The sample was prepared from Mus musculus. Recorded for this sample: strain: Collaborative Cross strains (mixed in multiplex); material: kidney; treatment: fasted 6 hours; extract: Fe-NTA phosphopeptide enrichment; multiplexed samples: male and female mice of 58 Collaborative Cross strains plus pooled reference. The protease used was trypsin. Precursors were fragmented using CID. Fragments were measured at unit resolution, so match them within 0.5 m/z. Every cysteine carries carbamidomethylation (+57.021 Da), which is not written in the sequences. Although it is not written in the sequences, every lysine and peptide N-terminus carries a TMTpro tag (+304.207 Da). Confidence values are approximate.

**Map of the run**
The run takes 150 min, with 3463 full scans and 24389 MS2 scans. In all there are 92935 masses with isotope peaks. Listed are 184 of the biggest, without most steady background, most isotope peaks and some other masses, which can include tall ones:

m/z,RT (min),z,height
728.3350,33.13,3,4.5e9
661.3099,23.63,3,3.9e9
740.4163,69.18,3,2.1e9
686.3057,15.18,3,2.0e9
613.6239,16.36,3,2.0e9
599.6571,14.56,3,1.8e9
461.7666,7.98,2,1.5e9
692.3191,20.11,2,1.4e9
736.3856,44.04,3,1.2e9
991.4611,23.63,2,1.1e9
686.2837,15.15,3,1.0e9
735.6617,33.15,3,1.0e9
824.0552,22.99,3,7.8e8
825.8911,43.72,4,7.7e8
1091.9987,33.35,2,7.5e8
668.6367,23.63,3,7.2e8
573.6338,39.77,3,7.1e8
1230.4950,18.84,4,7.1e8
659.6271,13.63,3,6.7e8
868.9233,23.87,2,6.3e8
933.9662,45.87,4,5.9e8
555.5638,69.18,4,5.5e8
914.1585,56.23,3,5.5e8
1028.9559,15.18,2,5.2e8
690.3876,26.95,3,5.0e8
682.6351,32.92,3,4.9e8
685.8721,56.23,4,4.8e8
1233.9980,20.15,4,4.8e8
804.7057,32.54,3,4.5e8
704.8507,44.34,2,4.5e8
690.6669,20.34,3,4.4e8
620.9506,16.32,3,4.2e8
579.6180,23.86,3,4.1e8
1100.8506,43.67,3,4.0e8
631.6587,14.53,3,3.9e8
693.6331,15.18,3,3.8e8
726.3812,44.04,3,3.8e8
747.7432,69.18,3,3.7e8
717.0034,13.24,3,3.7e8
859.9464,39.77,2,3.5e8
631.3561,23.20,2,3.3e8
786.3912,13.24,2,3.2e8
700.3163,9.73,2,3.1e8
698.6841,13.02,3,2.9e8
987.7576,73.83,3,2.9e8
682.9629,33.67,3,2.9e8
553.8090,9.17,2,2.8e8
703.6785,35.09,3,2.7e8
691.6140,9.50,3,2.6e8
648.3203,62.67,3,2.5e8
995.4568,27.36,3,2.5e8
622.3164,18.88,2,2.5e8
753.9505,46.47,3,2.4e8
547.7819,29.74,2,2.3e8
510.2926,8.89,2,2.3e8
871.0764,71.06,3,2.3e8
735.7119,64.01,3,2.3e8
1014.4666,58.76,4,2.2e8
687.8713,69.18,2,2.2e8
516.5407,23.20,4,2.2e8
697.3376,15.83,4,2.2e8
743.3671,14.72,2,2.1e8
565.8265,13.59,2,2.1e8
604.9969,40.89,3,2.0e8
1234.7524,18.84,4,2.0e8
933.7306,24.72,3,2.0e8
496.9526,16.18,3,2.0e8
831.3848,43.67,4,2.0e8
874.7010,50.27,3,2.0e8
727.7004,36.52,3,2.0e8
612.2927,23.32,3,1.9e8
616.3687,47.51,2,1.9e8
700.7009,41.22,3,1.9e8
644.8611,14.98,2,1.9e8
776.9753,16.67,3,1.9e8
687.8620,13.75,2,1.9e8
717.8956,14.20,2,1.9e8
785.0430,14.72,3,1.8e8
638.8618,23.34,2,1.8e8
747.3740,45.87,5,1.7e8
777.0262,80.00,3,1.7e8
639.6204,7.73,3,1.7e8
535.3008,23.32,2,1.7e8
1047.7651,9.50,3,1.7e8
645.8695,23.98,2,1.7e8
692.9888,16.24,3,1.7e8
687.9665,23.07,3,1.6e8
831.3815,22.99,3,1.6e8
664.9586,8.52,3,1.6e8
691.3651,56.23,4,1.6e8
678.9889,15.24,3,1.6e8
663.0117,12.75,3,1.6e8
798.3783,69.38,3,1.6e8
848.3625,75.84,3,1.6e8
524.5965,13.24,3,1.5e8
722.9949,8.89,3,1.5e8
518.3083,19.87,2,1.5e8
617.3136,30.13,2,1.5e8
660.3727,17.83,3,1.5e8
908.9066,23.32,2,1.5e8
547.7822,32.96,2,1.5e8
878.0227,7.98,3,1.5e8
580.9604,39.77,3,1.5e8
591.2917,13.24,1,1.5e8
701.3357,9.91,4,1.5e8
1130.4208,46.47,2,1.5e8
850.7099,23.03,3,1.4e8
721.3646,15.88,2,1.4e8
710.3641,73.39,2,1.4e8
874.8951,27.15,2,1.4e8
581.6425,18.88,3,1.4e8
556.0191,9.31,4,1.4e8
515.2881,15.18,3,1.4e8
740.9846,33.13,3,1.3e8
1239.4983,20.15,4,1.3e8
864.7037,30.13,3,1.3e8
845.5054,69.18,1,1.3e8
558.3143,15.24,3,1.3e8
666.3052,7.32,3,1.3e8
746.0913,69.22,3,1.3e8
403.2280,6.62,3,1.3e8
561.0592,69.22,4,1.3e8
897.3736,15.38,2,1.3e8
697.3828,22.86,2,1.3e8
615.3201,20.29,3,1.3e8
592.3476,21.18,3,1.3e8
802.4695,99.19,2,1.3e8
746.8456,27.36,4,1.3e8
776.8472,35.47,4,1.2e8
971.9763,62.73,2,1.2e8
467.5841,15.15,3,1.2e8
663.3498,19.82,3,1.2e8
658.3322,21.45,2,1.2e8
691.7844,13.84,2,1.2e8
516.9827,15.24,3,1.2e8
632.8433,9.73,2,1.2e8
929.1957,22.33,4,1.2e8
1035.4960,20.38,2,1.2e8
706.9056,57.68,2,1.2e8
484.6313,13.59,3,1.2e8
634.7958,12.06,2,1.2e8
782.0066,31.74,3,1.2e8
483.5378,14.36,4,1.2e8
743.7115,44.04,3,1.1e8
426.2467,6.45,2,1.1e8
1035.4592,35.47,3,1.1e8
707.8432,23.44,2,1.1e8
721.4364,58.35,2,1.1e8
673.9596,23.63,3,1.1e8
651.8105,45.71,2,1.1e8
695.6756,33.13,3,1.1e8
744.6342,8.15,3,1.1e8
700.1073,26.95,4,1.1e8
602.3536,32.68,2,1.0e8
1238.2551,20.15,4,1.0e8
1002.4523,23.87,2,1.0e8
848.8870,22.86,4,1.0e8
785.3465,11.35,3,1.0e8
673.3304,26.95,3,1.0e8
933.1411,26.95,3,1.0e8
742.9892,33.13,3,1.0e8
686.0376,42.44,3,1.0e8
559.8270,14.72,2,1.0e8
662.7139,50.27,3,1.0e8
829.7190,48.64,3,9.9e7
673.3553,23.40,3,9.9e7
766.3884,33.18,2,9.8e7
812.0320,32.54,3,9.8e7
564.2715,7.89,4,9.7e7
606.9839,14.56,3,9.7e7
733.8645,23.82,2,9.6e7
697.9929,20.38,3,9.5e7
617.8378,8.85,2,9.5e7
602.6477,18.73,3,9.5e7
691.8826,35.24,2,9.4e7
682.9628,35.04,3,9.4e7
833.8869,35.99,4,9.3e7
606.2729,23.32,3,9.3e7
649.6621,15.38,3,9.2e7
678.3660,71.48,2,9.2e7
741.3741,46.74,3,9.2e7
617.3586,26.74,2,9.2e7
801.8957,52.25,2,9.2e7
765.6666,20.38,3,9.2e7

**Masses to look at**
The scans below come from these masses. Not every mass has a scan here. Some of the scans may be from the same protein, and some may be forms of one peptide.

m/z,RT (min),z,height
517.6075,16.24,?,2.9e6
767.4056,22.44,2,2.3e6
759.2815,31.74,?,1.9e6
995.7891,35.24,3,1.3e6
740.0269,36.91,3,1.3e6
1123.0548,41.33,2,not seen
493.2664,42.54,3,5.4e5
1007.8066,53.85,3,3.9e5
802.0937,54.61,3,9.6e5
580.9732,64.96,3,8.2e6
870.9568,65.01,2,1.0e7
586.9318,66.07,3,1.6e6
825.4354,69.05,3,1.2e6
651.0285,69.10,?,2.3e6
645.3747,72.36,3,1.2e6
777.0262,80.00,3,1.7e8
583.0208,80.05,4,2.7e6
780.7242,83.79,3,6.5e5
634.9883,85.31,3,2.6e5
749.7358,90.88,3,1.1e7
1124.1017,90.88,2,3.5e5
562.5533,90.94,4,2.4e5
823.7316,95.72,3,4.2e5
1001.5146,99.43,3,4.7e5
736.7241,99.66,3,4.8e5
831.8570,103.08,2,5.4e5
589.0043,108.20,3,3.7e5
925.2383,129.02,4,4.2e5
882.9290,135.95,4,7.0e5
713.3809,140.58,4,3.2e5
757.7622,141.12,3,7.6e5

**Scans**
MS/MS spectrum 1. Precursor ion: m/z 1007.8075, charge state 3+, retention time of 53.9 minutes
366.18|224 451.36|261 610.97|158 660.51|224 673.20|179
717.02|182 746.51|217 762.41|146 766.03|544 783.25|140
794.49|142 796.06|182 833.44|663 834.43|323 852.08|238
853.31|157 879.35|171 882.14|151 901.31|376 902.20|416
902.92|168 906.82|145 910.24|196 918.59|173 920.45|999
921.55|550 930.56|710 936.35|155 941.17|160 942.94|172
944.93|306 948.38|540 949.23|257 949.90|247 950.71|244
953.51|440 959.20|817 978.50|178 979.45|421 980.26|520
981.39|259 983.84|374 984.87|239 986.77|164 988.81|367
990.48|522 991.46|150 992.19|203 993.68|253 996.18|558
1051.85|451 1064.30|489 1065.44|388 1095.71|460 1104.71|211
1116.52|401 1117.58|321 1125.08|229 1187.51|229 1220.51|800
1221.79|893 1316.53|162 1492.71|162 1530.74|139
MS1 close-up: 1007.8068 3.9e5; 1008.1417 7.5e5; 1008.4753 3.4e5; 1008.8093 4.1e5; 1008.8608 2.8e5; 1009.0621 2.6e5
Proposed peptide: EEQAASPVAEDVGDVGVSS(+79.97)DDEK [70%] / EEQAASPVAEDVGDVGVS(+79.97)SDDEK [25%]
Same sequence; the site is what is uncertain.
From: phosphatidate phosphatase (Lpin2, E9PWN0)
Explained peaks, taking the likeliest candidate: 451.36 is y1, 1064.30 is y6, 1220.51 is y8, 610.97 is y8^2, 660.51 is y9^2, 746.51 is y11^2, 796.06 is y12^2, 953.51 is y15^2, 1051.85 is y17^2, 762.41 is b4, 833.44 is b5, 920.45 is b6, 1116.52 is b8, 1187.51 is b9, 1316.53 is b10, 1530.74 is b12, 766.03 is b12^2, 794.49 is b13^2, 852.08 is b14^2, 901.31 is b15^2, 979.45 is b17^2, 1221.79 is b21^2, 879.35 is y5-H3PO4, 1492.71 is y12-H3PO4, 834.43 is b5 M+1, 921.55 is b6 M+1, 1065.44 is y6 M+1, 1117.58 is b8 M+1

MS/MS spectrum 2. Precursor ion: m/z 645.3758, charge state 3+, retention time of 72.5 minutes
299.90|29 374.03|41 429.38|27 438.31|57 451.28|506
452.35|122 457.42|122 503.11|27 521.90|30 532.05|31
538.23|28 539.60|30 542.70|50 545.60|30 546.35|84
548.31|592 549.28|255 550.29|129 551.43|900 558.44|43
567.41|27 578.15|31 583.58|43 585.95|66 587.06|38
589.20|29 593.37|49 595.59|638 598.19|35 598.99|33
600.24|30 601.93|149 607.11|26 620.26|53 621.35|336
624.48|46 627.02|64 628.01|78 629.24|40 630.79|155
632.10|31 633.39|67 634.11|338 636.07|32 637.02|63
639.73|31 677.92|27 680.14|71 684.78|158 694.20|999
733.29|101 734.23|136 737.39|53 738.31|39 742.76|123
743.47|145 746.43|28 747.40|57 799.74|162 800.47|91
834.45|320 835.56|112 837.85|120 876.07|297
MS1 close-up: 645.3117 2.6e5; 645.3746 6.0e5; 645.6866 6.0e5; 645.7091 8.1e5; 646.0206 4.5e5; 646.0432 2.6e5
Proposed peptide: unassigned

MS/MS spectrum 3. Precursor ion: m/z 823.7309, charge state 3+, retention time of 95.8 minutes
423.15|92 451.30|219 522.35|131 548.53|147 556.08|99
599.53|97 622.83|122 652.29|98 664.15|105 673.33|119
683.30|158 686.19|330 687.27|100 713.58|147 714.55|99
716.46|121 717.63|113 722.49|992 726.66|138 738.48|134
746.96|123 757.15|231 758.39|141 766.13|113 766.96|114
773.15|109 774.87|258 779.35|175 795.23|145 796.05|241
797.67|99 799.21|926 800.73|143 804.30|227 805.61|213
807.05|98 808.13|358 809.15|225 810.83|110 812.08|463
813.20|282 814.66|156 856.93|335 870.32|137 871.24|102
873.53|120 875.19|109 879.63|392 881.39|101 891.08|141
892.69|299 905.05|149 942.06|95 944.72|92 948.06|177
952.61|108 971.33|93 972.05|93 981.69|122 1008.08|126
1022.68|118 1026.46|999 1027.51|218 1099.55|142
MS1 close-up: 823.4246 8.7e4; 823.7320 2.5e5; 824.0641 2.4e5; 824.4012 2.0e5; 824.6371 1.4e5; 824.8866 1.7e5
Proposed peptide: ATCELFPNQSFLASGSS(+79.97)IR [55%] / ATCELFPNQSFLASGS(+79.97)SIR [30%] / ATCELFPNQSFLAS(+79.97)GSSIR [15%]
Same sequence; the site is what is uncertain.
From: Septin-10 (Septin10, Q8C650)
Explained peaks, taking the likeliest candidate: 686.19 is y6, 757.15 is y7, 870.32 is y8, 722.49 is y13^2, 796.05 is y14^2, 879.63 is b5, 1026.46 is b6, 683.30 is b9^2, 856.93 is b12^2, 892.69 is b13^2, 1008.08 is b16^2, 687.27 is y6 M+1, 1027.51 is b6 M+1

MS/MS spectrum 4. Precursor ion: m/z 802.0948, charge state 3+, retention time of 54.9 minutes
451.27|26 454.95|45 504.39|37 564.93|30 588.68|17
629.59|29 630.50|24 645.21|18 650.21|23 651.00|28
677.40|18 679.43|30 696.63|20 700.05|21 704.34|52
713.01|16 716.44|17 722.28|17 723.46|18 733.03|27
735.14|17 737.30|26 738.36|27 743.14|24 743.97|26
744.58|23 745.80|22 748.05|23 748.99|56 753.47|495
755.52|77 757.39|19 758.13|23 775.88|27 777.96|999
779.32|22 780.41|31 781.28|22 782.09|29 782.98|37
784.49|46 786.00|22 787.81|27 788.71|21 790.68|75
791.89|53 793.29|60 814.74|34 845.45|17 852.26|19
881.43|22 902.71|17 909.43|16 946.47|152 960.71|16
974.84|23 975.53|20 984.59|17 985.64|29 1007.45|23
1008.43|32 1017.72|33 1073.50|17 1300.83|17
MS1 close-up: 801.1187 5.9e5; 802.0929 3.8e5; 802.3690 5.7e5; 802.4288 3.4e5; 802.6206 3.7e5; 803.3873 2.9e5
Proposed peptide: GPGVGVHVPATPQGS(+79.97)PMK [80%] / GPGVGVHVPAT(+79.97)PQGSPMK [10%]
Same sequence; the site is what is uncertain.
From: Tubulin-specific chaperone cofactor E-like protein (Tbcel, Q8C5W3)
Explained peaks, taking the likeliest candidate: 451.27 is y1, 679.43 is y3, 748.99 is y11^2, 1007.45 is b8, 753.47 is b6-H2O, 814.74 is b15-H3PO4^2

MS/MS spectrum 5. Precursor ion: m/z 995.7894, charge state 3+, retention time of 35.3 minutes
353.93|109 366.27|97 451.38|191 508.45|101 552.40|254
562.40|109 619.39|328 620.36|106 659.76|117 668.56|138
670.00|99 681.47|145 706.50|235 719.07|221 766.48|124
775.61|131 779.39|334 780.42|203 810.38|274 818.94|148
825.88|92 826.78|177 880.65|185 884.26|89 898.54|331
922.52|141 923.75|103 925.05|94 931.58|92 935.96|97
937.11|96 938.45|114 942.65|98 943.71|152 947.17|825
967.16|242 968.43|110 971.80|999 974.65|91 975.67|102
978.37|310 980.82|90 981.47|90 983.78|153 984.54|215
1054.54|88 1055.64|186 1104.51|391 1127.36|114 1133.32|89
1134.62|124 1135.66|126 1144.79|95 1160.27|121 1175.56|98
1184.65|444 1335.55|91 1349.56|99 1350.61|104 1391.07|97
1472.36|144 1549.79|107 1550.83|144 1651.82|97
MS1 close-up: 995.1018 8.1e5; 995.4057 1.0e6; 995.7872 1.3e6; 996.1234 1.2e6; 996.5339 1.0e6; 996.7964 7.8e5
Proposed peptide: NTVCPEQSESLTGDS(+79.97)GEEETK [95%]
From: Zinc finger protein 687 (Znf687, Q9D2D7)
Explained peaks: 451.38 is y1, 552.40 is y2, 681.47 is y3, 810.38 is y4, 1335.55 is y9, 818.94 is y12^2, 1055.64 is y16^2, 619.39 is b3, 779.39 is b4, 1349.56 is b9, 825.88 is b12^2, 922.52 is y5-NH3, 670.00 is y10-H3PO4^2, 719.07 is y10^2 or b10^2, 766.48 is b11-H2O^2 or y11-H2O^2, 775.61 is y11^2 or b11^2, 1549.79 is b11 or y11, 620.36 is b3 M+1, 780.42 is b4 M+1, 1350.61 is b9 M+1

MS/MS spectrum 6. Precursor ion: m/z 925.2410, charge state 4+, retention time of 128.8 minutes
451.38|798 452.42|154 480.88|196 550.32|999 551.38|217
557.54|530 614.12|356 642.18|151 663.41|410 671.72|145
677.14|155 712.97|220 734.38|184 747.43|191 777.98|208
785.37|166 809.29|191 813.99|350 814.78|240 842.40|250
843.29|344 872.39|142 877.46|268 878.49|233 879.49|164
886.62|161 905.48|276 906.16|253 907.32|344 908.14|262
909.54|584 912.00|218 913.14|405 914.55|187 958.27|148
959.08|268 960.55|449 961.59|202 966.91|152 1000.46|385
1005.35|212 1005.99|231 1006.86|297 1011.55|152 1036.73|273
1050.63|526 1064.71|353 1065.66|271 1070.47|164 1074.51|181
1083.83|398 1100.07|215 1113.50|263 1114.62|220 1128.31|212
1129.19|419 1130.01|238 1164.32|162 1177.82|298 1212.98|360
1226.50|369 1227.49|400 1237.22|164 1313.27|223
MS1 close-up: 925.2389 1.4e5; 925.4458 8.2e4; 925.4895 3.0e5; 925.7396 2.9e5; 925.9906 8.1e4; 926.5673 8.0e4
Proposed peptide: S(+79.97)FQGPVLIGSAQGGVNIEDVAAENPEAIVK [95%]
From: Succinate--CoA ligase [ADP-forming] subunit beta, mitochondrial (Sucla2, Q9Z2I9)
Explained peaks: 451.38 is y1, 550.32 is y2, 663.41 is y3, 734.38 is y4, 960.55 is y6, 480.88 is y6^2, 1074.51 is y7, 1036.73 is y17^2, 1129.19 is y19^2, 747.43 is b3, 1000.46 is b6, 1113.50 is b7, 1226.50 is b8, 1005.99 is b17^2, 1070.47 is b18^2, 1212.98 is b21^2, 1128.31 is b20-H3PO4^2, 452.42 is y1 M+1, 551.38 is y2 M+1, 961.59 is y6 M+1, 1114.62 is b7 M+1

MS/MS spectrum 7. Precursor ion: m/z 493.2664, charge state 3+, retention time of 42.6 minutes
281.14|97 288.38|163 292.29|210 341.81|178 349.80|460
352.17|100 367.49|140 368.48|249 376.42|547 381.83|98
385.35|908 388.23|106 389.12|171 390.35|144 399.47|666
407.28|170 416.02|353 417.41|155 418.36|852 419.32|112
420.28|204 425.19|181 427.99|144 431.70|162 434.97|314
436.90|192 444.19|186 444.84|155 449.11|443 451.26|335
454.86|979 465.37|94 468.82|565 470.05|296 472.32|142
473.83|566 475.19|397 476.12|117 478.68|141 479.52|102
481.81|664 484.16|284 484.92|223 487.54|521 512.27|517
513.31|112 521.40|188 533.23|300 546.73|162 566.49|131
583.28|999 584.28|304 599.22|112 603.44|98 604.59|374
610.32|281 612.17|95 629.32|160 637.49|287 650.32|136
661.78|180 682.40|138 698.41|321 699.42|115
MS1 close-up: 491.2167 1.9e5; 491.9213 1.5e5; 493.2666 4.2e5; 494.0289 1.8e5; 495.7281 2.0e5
Proposed peptide: LPNS(+79.97)VASHIR [99%]
From: Tetratricopeptide repeat protein 7A (Ttc7a, Q8BGB2)
Explained peaks: 288.38 is y2, 512.27 is y4, 583.28 is y5, 292.29 is y5^2, 682.40 is y6, 341.81 is y6^2, 418.36 is b1, 629.32 is b3, 698.41 is b4-H3PO4, 399.47 is b5-H3PO4^2, 434.97 is b6-H3PO4^2, 603.44 is b9-H3PO4^2, 425.19 is y3 or y7^2, 487.54 is prec-H2O^3, 419.32 is b1 M+1, 513.31 is y4 M+1, 584.28 is y5 M+1, 699.42 is b4-H3PO4 M+1

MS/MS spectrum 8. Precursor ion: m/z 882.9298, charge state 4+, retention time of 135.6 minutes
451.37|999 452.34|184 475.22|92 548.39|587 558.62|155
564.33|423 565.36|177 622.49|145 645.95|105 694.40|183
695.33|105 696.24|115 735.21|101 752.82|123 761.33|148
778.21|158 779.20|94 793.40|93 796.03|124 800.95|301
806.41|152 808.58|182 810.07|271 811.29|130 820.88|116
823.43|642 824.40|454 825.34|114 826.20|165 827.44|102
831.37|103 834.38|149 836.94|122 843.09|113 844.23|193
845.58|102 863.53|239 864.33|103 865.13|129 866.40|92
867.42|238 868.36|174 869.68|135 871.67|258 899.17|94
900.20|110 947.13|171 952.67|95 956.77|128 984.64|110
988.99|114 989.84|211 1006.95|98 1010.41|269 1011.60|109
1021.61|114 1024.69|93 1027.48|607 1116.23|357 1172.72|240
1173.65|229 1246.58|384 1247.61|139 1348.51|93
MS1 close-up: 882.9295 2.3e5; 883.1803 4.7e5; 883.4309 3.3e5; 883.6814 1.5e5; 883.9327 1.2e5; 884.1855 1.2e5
Proposed peptide: EFLEPDS(+79.97)WETLDQQQLFTEDELK [85%] / EFLEPDSWET(+79.97)LDQQQLFTEDELK [5%]
Same sequence; the site is what is uncertain.
From: Nucleobindin-2 (Nucb2, P81117)
Explained peaks, taking the likeliest candidate: 451.37 is y1, 564.33 is y2, 808.58 is y4, 694.40 is b3, 823.43 is b4, 866.40 is b11^2, 1116.23 is b15^2, 1172.72 is b16^2, 452.34 is y1 M+1, 565.36 is y2 M+1, 695.33 is b3 M+1

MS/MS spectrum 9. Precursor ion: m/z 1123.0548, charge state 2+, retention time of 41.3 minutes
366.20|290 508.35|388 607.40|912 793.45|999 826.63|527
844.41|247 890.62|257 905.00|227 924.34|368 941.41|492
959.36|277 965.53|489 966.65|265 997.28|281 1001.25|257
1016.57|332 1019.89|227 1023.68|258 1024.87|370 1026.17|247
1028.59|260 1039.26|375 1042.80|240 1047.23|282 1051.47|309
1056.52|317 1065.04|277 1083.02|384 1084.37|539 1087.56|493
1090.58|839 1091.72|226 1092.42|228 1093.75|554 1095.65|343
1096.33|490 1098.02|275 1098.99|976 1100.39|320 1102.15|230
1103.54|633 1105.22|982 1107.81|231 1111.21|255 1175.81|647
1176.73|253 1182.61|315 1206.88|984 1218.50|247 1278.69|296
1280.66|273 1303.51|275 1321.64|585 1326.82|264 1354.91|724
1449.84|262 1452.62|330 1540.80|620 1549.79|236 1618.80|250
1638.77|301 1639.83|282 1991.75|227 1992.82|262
Proposed peptide: SHS(+79.97)LDDLQGDADVGK [90%] / S(+79.97)HSLDDLQGDADVGK [5%]
Same sequence; the site is what is uncertain.
From: SAM and SH3 domain-containing protein 1 (Sash1, P59808)
Explained peaks, taking the likeliest candidate: 508.35 is y2, 607.40 is y3, 793.45 is y5, 965.53 is y7, 1093.75 is y8, 1321.64 is y10, 1549.79 is y12, 924.34 is b5, 1280.66 is b8, 1452.62 is b10, 1638.77 is b12, 1618.80 is y13-H3PO4, 941.41 is b6-H3PO4, 1182.61 is b8-H3PO4, 1540.80 is b12-H3PO4, 966.65 is y7 M+1

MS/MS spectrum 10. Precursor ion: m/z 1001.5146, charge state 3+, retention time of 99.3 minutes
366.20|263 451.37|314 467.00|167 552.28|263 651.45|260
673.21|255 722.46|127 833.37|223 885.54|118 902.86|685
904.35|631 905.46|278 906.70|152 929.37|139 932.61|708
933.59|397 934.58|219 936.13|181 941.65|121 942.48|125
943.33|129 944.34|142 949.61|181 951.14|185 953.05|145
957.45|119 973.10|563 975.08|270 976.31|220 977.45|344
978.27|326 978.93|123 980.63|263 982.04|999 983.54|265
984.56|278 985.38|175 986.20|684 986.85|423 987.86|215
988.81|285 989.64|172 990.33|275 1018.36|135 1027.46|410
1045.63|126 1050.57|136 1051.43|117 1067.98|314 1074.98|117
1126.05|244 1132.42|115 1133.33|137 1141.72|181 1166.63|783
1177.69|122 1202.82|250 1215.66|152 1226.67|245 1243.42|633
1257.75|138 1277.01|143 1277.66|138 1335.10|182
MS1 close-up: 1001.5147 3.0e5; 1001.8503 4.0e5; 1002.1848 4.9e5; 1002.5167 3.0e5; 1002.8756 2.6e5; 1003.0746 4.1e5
Proposed peptide: DNLGEAPMT(+79.97)PTEETSLPLAVTK [55%] / DNLGEAPMTPTEETS(+79.97)LPLAVTK [30%] / DNLGEAPMTPTEET(+79.97)SLPLAVTK [5%] / DNLGEAPMTPT(+79.97)EETSLPLAVTK [5%]
Same sequence; the site is what is uncertain.
From: Neurobeachin-like protein 2 (Nbeal2, Q6ZQA0)
Explained peaks, taking the likeliest candidate: 451.37 is y1, 552.28 is y2, 651.45 is y3, 722.46 is y4, 932.61 is y6, 467.00 is y6^2, 1045.63 is y7, 833.37 is b5, 904.35 is b6, 885.54 is b13^2, 1243.42 is y21-H3PO4^2, 983.54 is b7-H2O, 986.85 is b16-H3PO4^2, 936.13 is y14^2 or b14^2, 905.46 is b6 M+1, 933.59 is y6 M+1

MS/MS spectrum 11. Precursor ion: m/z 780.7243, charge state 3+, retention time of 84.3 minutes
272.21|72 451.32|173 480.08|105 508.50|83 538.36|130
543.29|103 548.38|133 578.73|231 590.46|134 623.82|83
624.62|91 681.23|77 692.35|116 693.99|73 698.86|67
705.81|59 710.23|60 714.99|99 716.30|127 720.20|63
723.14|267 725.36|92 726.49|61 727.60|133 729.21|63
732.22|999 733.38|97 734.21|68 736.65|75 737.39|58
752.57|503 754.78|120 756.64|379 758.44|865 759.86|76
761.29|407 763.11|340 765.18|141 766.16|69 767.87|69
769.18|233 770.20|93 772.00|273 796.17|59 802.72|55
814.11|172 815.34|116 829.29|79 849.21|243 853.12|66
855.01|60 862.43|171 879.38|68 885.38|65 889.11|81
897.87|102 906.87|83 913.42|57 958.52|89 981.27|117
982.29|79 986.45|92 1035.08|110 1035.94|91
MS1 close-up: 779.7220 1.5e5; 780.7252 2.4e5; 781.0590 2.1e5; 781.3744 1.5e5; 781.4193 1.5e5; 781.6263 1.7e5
Proposed peptide: IALNLEGCALS(+79.97)PTSQEPR [90%]
From: Opioid growth factor receptor (Ogfr, Q99PG2)
Explained peaks: 272.21 is y2, 981.27 is y8, 756.64 is y13^2, 716.30 is b4, 829.29 is b5, 958.52 is b6, 623.82 is b9^2, 906.87 is b14^2, 1035.08 is b16^2, 714.99 is b11-H3PO4^2, 754.78 is b11-H2O^2, 814.11 is y7 or b13-H3PO4^2, 982.29 is y8 M+1

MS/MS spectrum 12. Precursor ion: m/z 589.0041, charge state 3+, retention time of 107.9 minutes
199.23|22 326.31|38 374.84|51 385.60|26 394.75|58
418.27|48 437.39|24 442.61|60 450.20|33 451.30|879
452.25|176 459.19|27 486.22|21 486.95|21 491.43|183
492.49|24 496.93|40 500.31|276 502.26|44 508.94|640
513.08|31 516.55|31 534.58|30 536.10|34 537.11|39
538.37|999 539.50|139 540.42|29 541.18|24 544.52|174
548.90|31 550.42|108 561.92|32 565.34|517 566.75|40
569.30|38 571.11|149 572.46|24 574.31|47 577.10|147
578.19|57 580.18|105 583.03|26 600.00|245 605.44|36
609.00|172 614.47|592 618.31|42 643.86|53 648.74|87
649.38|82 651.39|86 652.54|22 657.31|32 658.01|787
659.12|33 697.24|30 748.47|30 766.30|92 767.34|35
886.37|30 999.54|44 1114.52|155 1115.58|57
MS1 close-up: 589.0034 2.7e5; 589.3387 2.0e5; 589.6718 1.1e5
Proposed peptide: ISLS(+79.97)TLDLSK [60%] / IS(+79.97)LSTLDLSK [20%] / ISLST(+79.97)LDLSK [15%]
Same sequence; the site is what is uncertain.
From: Ubiquinone biosynthesis protein COQ4 homolog, mitochondrial (Coq4, Q8BGB8)
Explained peaks, taking the likeliest candidate: 451.30 is y1, 538.37 is y2, 651.39 is y3, 326.31 is y3^2, 766.30 is y4, 574.31 is y7^2, 418.27 is b1, 618.31 is b3, 886.37 is b5, 999.54 is b6, 500.31 is b6^2, 1114.52 is b7, 614.47 is b8^2, 658.01 is b9^2, 748.47 is y4-H2O, 394.75 is b5-H3PO4^2, 508.94 is b7-H3PO4^2, 565.34 is b8-H3PO4^2, 609.00 is b9-H3PO4^2, 648.74 is b9-H2O^2, 452.25 is y1 M+1, 539.50 is y2 M+1, 652.54 is y3 M+1, 1115.58 is b7 M+1

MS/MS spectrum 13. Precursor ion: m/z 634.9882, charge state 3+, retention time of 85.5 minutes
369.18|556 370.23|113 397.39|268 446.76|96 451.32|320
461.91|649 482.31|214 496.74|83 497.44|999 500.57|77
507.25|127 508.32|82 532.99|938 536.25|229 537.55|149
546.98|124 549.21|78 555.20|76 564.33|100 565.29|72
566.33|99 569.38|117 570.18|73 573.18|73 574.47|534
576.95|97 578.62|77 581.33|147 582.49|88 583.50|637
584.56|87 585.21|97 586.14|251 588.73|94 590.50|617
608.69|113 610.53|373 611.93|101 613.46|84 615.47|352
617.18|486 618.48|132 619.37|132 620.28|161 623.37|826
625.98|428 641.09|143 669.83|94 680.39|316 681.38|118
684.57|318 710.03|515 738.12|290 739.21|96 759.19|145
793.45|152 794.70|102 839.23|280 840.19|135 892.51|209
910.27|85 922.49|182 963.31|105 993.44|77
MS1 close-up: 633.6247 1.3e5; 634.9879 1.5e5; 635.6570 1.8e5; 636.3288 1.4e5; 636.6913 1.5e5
Proposed peptide: LYVLEAATDSS(+79.97)PPR [98%]
From: Neurobeachin-like protein 2 (Nbeal2, Q6ZQA0)
Explained peaks: 369.18 is y3, 536.25 is y4, 623.37 is y5, 738.12 is y6, 839.23 is y7, 910.27 is y8, 581.33 is b2, 680.39 is b3, 793.45 is b4, 922.49 is b5, 993.44 is b6, 532.99 is b7^2, 583.50 is b8^2, 641.09 is b9^2, 684.57 is b10^2, 574.47 is b8-H2O^2, 370.23 is y3 M+1, 681.38 is b3 M+1, 739.21 is y6 M+1, 840.19 is y7 M+1

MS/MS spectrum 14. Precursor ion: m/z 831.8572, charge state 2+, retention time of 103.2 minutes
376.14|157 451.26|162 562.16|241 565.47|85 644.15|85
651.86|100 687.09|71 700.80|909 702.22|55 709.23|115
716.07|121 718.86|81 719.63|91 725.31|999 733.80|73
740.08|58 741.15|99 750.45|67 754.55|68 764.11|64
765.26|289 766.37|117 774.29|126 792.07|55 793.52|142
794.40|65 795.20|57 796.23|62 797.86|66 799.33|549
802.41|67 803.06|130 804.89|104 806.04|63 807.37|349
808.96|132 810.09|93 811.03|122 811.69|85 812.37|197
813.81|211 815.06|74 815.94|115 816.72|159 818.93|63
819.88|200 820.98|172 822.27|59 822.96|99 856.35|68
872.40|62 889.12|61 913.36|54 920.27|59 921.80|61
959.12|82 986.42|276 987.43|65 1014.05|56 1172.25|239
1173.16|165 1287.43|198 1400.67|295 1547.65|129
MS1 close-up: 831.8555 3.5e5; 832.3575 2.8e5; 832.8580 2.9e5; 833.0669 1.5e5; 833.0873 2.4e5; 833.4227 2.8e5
Proposed peptide: GFS(+79.97)YFGEDLM(+15.99)P [85%]
From: Protein kinase C epsilon type (Prkce, P16054)
Explained peaks: 376.14 is y3, 986.42 is b5, 1287.43 is b8, 1400.67 is b9, 1547.65 is b10, 822.27 is b4-NH3, 725.31 is b10-H3PO4^2, 822.96 is prec-H2O^2

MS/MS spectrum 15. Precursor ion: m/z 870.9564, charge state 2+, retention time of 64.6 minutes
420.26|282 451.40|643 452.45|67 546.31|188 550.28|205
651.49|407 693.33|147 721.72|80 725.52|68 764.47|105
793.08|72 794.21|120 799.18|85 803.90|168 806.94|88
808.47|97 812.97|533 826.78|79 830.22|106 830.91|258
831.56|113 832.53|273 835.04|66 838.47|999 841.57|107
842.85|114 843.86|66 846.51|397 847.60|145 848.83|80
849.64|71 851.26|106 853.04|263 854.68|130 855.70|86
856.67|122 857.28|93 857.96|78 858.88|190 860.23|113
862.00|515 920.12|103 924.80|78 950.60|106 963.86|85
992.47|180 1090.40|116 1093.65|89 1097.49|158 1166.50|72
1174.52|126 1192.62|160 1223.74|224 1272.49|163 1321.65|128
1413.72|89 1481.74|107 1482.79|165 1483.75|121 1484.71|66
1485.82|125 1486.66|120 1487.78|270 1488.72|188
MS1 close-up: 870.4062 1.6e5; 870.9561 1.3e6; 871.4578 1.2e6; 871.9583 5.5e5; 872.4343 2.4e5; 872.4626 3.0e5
Proposed peptide: DGS(+79.97)FEGLTVK [99%]
From: Tetratricopeptide repeat protein 7A (Ttc7a, Q8BGB2)
Explained peaks: 451.40 is y1, 550.28 is y2, 651.49 is y3, 764.47 is y4, 950.60 is y6, 1097.49 is y7, 1321.65 is y9, 420.26 is b1, 1090.40 is b7, 1166.50 is y8-H3PO4, 1223.74 is y9-H3PO4, 546.31 is b3-H3PO4, 693.33 is b4-H3PO4, 992.47 is b7-H3PO4, 1093.65 is b8-H3PO4, 1192.62 is b9-H3PO4, 1272.49 is b9-H2O, 862.00 is prec-H2O^2, 452.45 is y1 M+1

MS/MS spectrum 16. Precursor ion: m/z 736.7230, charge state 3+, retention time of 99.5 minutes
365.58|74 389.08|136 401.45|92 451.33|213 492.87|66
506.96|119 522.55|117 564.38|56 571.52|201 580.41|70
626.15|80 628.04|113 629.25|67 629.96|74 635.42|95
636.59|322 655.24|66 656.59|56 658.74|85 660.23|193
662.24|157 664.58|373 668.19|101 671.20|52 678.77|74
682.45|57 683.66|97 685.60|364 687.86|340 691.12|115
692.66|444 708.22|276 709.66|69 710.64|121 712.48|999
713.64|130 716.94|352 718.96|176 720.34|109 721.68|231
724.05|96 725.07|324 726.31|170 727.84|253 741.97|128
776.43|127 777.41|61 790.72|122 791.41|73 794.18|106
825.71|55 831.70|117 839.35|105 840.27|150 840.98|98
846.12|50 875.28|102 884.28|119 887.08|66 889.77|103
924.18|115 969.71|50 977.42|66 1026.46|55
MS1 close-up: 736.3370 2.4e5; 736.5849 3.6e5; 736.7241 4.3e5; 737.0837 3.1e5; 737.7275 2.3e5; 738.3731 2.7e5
Proposed peptide: SRLS(+79.97)AIEIDIPVVSHST [95%] / S(+79.97)RLSAIEIDIPVVSHST [5%]
Same sequence; the site is what is uncertain.
From: Claudin-12 (Cldn12, Q9ET43)
Explained peaks, taking the likeliest candidate: 839.35 is y8, 655.24 is y12^2, 691.12 is y13^2, 506.96 is b6^2, 571.52 is b7^2, 628.04 is b8^2, 685.60 is b9^2, 790.72 is b11^2, 889.77 is b13^2, 365.58 is b4-H3PO4^2, 401.45 is b5-H3PO4^2, 522.55 is b7-H3PO4^2, 636.59 is b9-H3PO4^2, 791.41 is b12-H3PO4^2, 884.28 is b14-H3PO4^2, 924.18 is b14-H2O^2, 664.58 is b16-H3PO4^3

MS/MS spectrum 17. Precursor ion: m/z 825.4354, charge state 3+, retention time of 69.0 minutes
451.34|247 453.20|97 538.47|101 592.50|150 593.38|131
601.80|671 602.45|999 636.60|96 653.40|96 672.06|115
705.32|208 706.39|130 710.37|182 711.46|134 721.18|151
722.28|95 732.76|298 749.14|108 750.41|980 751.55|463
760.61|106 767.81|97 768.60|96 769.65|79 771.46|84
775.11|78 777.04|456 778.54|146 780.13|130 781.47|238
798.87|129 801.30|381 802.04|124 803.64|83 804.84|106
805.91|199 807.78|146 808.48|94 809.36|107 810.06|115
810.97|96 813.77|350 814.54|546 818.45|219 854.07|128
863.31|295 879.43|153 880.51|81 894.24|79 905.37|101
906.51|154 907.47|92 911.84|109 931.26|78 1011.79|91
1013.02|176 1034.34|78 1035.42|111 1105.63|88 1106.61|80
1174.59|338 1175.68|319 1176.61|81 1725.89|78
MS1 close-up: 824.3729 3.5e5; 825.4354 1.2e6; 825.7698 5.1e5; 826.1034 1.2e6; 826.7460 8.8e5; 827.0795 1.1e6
Proposed peptide: no confident match

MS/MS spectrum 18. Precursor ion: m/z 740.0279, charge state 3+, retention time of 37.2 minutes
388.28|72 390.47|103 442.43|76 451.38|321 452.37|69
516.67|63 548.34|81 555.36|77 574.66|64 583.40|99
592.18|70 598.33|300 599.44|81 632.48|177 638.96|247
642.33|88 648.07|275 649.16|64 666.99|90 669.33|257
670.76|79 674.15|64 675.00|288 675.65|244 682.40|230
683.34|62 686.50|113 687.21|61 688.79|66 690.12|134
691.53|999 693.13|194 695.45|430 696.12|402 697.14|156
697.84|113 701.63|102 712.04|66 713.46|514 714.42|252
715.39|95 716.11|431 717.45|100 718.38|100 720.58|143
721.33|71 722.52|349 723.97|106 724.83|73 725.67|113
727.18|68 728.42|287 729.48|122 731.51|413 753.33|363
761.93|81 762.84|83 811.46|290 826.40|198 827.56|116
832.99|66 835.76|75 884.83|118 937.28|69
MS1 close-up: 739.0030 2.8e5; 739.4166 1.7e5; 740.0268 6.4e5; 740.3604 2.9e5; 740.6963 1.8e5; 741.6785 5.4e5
Proposed peptide: HIHSSS(+79.97)DDEIDFK [50%] / HIHSS(+79.97)SDDEIDFK [45%] / HIHS(+79.97)SSDDEIDFK [5%]
Same sequence; the site is what is uncertain.
From: Protein phosphatase 6, regulatory subunit 3 (Ppp6r3, G5E8R4)
Explained peaks, taking the likeliest candidate: 451.38 is y1, 598.33 is y2, 713.46 is y3, 826.40 is y4, 720.58 is y9^2, 442.43 is b1, 555.36 is b2, 390.47 is b4^2, 574.66 is b7^2, 632.48 is b8^2, 753.33 is b10^2, 583.40 is b8-H3PO4^2, 648.07 is b9-H3PO4^2, 761.93 is b11-H3PO4^2, 835.76 is b12-H3PO4^2, 452.37 is y1 M+1, 599.44 is y2 M+1, 714.42 is y3 M+1, 827.56 is y4 M+1

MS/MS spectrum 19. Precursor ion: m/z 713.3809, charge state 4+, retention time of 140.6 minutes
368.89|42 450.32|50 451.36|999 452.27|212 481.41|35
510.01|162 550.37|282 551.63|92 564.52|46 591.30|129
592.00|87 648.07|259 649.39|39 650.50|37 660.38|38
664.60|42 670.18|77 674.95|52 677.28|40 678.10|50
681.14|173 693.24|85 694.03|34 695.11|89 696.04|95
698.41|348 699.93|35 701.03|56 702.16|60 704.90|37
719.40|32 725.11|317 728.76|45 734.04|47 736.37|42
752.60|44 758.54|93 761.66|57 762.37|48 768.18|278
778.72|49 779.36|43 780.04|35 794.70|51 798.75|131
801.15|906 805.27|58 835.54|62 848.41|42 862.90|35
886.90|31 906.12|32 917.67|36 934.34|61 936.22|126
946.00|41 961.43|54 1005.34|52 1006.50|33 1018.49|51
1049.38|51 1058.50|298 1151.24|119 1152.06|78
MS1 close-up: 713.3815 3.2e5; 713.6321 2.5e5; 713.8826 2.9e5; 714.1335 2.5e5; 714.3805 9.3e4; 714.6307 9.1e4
Proposed peptide: ETAIELGYLTAEQFDEWVK [99%]
From: Fumarate hydratase, mitochondrial (Fh, P97807)
Explained peaks: 451.36 is y1, 550.37 is y2, 736.37 is y3, 693.24 is y8^2, 835.54 is y11^2, 961.43 is b6, 1018.49 is b7, 510.01 is b7^2, 591.30 is b8^2, 648.07 is b9^2, 698.41 is b10^2, 798.75 is b12^2, 936.22 is b14^2, 1151.24 is b17^2, 725.11 is b11-H2O^2, 452.27 is y1 M+1

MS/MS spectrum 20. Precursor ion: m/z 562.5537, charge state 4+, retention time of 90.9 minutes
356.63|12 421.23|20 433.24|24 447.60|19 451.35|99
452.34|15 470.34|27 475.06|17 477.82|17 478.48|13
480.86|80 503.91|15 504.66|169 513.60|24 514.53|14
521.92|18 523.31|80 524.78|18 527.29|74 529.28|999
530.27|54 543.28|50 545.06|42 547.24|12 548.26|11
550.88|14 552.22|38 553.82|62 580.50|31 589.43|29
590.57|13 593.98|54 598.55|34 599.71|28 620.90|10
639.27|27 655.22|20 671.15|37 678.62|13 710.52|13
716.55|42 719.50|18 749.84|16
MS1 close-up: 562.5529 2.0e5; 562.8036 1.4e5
Proposed peptide: QPS(+79.97)IELPSMAVASTK [90%]
From: Lymphocyte-specific protein 1 (Lsp1, P19973)
Explained peaks: 451.35 is y1, 552.22 is y2, 639.27 is y3, 452.34 is y1 M+1

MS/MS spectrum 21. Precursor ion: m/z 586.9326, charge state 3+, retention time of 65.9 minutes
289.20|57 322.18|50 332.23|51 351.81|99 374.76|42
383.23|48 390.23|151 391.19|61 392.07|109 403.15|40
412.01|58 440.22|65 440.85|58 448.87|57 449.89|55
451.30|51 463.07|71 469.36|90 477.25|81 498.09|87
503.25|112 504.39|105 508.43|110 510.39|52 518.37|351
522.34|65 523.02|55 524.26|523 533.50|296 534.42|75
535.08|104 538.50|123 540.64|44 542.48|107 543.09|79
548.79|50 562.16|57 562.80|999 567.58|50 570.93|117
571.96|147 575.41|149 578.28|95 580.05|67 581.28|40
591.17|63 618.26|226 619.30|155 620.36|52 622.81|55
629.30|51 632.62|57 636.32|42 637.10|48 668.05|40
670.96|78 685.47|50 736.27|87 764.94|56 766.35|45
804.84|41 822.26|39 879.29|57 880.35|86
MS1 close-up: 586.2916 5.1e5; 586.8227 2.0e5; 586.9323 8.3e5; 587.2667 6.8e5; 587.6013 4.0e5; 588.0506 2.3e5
Proposed peptide: T(+79.97)CSFGGFDLTNR [50%] / TCS(+79.97)FGGFDLTNR [40%]
Same sequence; the site is what is uncertain.
From: SAM and SH3 domain-containing protein 1 (Sash1, P59808)
Explained peaks, taking the likeliest candidate: 289.20 is y2, 390.23 is y3, 503.25 is y4, 618.26 is y5, 383.23 is y6^2, 822.26 is y7, 879.29 is y8, 440.22 is y8^2, 880.35 is b4, 469.36 is b5^2, 498.09 is b6^2, 736.27 is b10^2

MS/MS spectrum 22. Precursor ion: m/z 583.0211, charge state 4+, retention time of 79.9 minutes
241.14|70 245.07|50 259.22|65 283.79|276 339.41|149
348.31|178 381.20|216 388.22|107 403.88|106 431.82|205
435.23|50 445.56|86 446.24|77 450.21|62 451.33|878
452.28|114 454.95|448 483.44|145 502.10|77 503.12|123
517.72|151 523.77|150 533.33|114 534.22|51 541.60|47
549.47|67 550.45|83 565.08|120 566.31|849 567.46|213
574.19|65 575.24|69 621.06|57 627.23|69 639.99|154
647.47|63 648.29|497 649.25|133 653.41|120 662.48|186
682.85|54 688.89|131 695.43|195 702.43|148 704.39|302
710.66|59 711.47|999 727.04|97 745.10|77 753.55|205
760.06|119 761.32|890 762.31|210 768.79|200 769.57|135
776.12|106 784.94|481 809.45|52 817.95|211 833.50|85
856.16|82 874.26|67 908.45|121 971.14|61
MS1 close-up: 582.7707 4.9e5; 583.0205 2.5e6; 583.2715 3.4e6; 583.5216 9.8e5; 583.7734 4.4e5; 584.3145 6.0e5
Proposed peptide: DIDLFGS(+79.97)DEEEEDK [99%]
From: Elongation factor 1-delta (Eef1d, P57776)
Explained peaks: 451.33 is y1, 566.31 is y2, 283.79 is y2^2, 695.43 is y3, 348.31 is y3^2, 682.85 is y8^2, 711.47 is y9^2, 784.94 is y10^2, 533.33 is b2, 648.29 is b3, 761.32 is b4, 908.45 is b5, 454.95 is b5^2, 688.89 is b9^2, 753.55 is b10^2, 817.95 is b11^2, 662.48 is y9-H3PO4^2, 702.43 is y9-H2O^2, 517.72 is b7-H3PO4^2, 575.24 is b8-H3PO4^2, 639.99 is b9-H3PO4^2, 704.39 is b10-H3PO4^2, 768.79 is b11-H3PO4^2, 833.50 is b12-H3PO4^2, 452.28 is y1 M+1, 534.22 is b2 M+1, 567.46 is y2 M+1, 649.25 is b3 M+1, 762.31 is b4 M+1

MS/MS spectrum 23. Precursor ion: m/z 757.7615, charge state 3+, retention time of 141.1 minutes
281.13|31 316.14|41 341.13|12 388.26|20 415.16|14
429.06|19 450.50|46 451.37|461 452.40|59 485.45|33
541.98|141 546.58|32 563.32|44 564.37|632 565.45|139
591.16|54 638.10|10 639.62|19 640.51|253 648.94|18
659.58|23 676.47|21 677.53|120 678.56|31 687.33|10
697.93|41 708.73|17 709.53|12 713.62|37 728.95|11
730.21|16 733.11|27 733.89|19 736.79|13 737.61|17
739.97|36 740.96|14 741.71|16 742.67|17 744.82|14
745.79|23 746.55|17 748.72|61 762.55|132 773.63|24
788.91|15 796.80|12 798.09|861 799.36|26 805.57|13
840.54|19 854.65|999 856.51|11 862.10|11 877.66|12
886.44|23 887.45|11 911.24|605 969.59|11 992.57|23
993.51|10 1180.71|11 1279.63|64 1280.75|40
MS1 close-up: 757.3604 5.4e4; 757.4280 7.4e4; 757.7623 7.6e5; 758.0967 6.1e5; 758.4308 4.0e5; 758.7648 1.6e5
Proposed peptide: EEPILT(+79.97)LVDEAIIK [99%]
From: Protein kinase C epsilon type (Prkce, P16054)
Explained peaks: 451.37 is y1, 564.37 is y2, 677.53 is y3, 992.57 is y6, 546.58 is y7^2, 563.32 is b2, 886.44 is b5, 1279.63 is b8, 640.51 is b8^2, 697.93 is b9^2, 762.55 is b10^2, 798.09 is b11^2, 854.65 is b12^2, 911.24 is b13^2, 659.58 is y3-H2O, 969.59 is b6-H3PO4, 541.98 is b7-H3PO4^2, 713.62 is b10-H3PO4^2, 452.40 is y1 M+1, 565.45 is y2 M+1, 678.56 is y3 M+1, 887.45 is b5 M+1, 993.51 is y6 M+1, 1280.75 is b8 M+1

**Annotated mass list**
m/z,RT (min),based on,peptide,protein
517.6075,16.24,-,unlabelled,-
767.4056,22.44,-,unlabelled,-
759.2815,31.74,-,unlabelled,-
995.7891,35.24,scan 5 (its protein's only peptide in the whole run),NTVCPEQSESLTGDS(+79.97)GEEETK,Znf687 (rests on one peptide)
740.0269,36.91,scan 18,HIHSSS(+79.97)DDEIDFK (site uncertain),Ppp6r3
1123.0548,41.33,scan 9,SHS(+79.97)LDDLQGDADVGK (site uncertain),Sash1
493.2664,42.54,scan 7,LPNS(+79.97)VASHIR,Ttc7a
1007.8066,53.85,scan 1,EEQAASPVAEDVGDVGVSS(+79.97)DDEK (site uncertain),Lpin2
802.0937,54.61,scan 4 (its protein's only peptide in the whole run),GPGVGVHVPATPQGS(+79.97)PMK (site uncertain),Tbcel (rests on one peptide)
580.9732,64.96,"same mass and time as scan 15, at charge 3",DGS(+79.97)FEGLTVK,Ttc7a
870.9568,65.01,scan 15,DGS(+79.97)FEGLTVK,Ttc7a
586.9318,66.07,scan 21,T(+79.97)CSFGGFDLTNR (site uncertain),Sash1
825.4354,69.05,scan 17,unlabelled,-
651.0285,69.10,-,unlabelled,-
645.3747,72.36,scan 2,unlabelled,-
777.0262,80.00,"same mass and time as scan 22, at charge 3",DIDLFGS(+79.97)DEEEEDK,Eef1d
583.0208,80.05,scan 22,DIDLFGS(+79.97)DEEEEDK,Eef1d
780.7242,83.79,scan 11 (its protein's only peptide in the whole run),IALNLEGCALS(+79.97)PTSQEPR,Ogfr (rests on one peptide)
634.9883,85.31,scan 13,LYVLEAATDSS(+79.97)PPR,Nbeal2
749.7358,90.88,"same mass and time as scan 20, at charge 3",QPS(+79.97)IELPSMAVASTK,Lsp1
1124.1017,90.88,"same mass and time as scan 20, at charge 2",QPS(+79.97)IELPSMAVASTK,Lsp1
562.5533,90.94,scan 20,QPS(+79.97)IELPSMAVASTK,Lsp1
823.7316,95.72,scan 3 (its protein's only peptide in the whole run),ATCELFPNQSFLASGSS(+79.97)IR (site uncertain),Septin10 (rests on one peptide)
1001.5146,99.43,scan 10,DNLGEAPMT(+79.97)PTEETSLPLAVTK (site uncertain),Nbeal2
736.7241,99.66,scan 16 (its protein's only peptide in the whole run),SRLS(+79.97)AIEIDIPVVSHST (site uncertain),Cldn12 (rests on one peptide)
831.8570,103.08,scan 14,GFS(+79.97)YFGEDLM(+15.99)P,Prkce
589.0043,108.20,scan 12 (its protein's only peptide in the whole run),ISLS(+79.97)TLDLSK (site uncertain),Coq4 (rests on one peptide)
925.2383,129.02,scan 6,S(+79.97)FQGPVLIGSAQGGVNIEDVAAENPEAIVK,Sucla2
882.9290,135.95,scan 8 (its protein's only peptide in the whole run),EFLEPDS(+79.97)WETLDQQQLFTEDELK (site uncertain),Nucb2 (rests on one peptide)
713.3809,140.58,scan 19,ETAIELGYLTAEQFDEWVK,Fh
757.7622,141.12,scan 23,EEPILT(+79.97)LVDEAIIK,Prkce

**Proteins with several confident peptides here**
- Scans 7 and 15: 2 peptides of Tetratricopeptide repeat protein 7A (Ttc7a, Q8BGB2). These scans cover residues 180-189 and 646-655 of its 858 residues.
- Scans 9 and 21: 2 peptides of SAM and SH3 domain-containing protein 1 (Sash1, P59808). These scans cover residues 398-409 and 829-843 of its 1230 residues.
- Scans 10 and 13: 2 peptides of Neurobeachin-like protein 2 (Nbeal2, Q6ZQA0). These scans cover residues 1287-1300 and 1847-1868 of its 2742 residues.
- Scans 14 and 23: 2 peptides of Protein kinase C epsilon type (Prkce, P16054). These scans cover residues 705-718 and 727-737 of its 737 residues.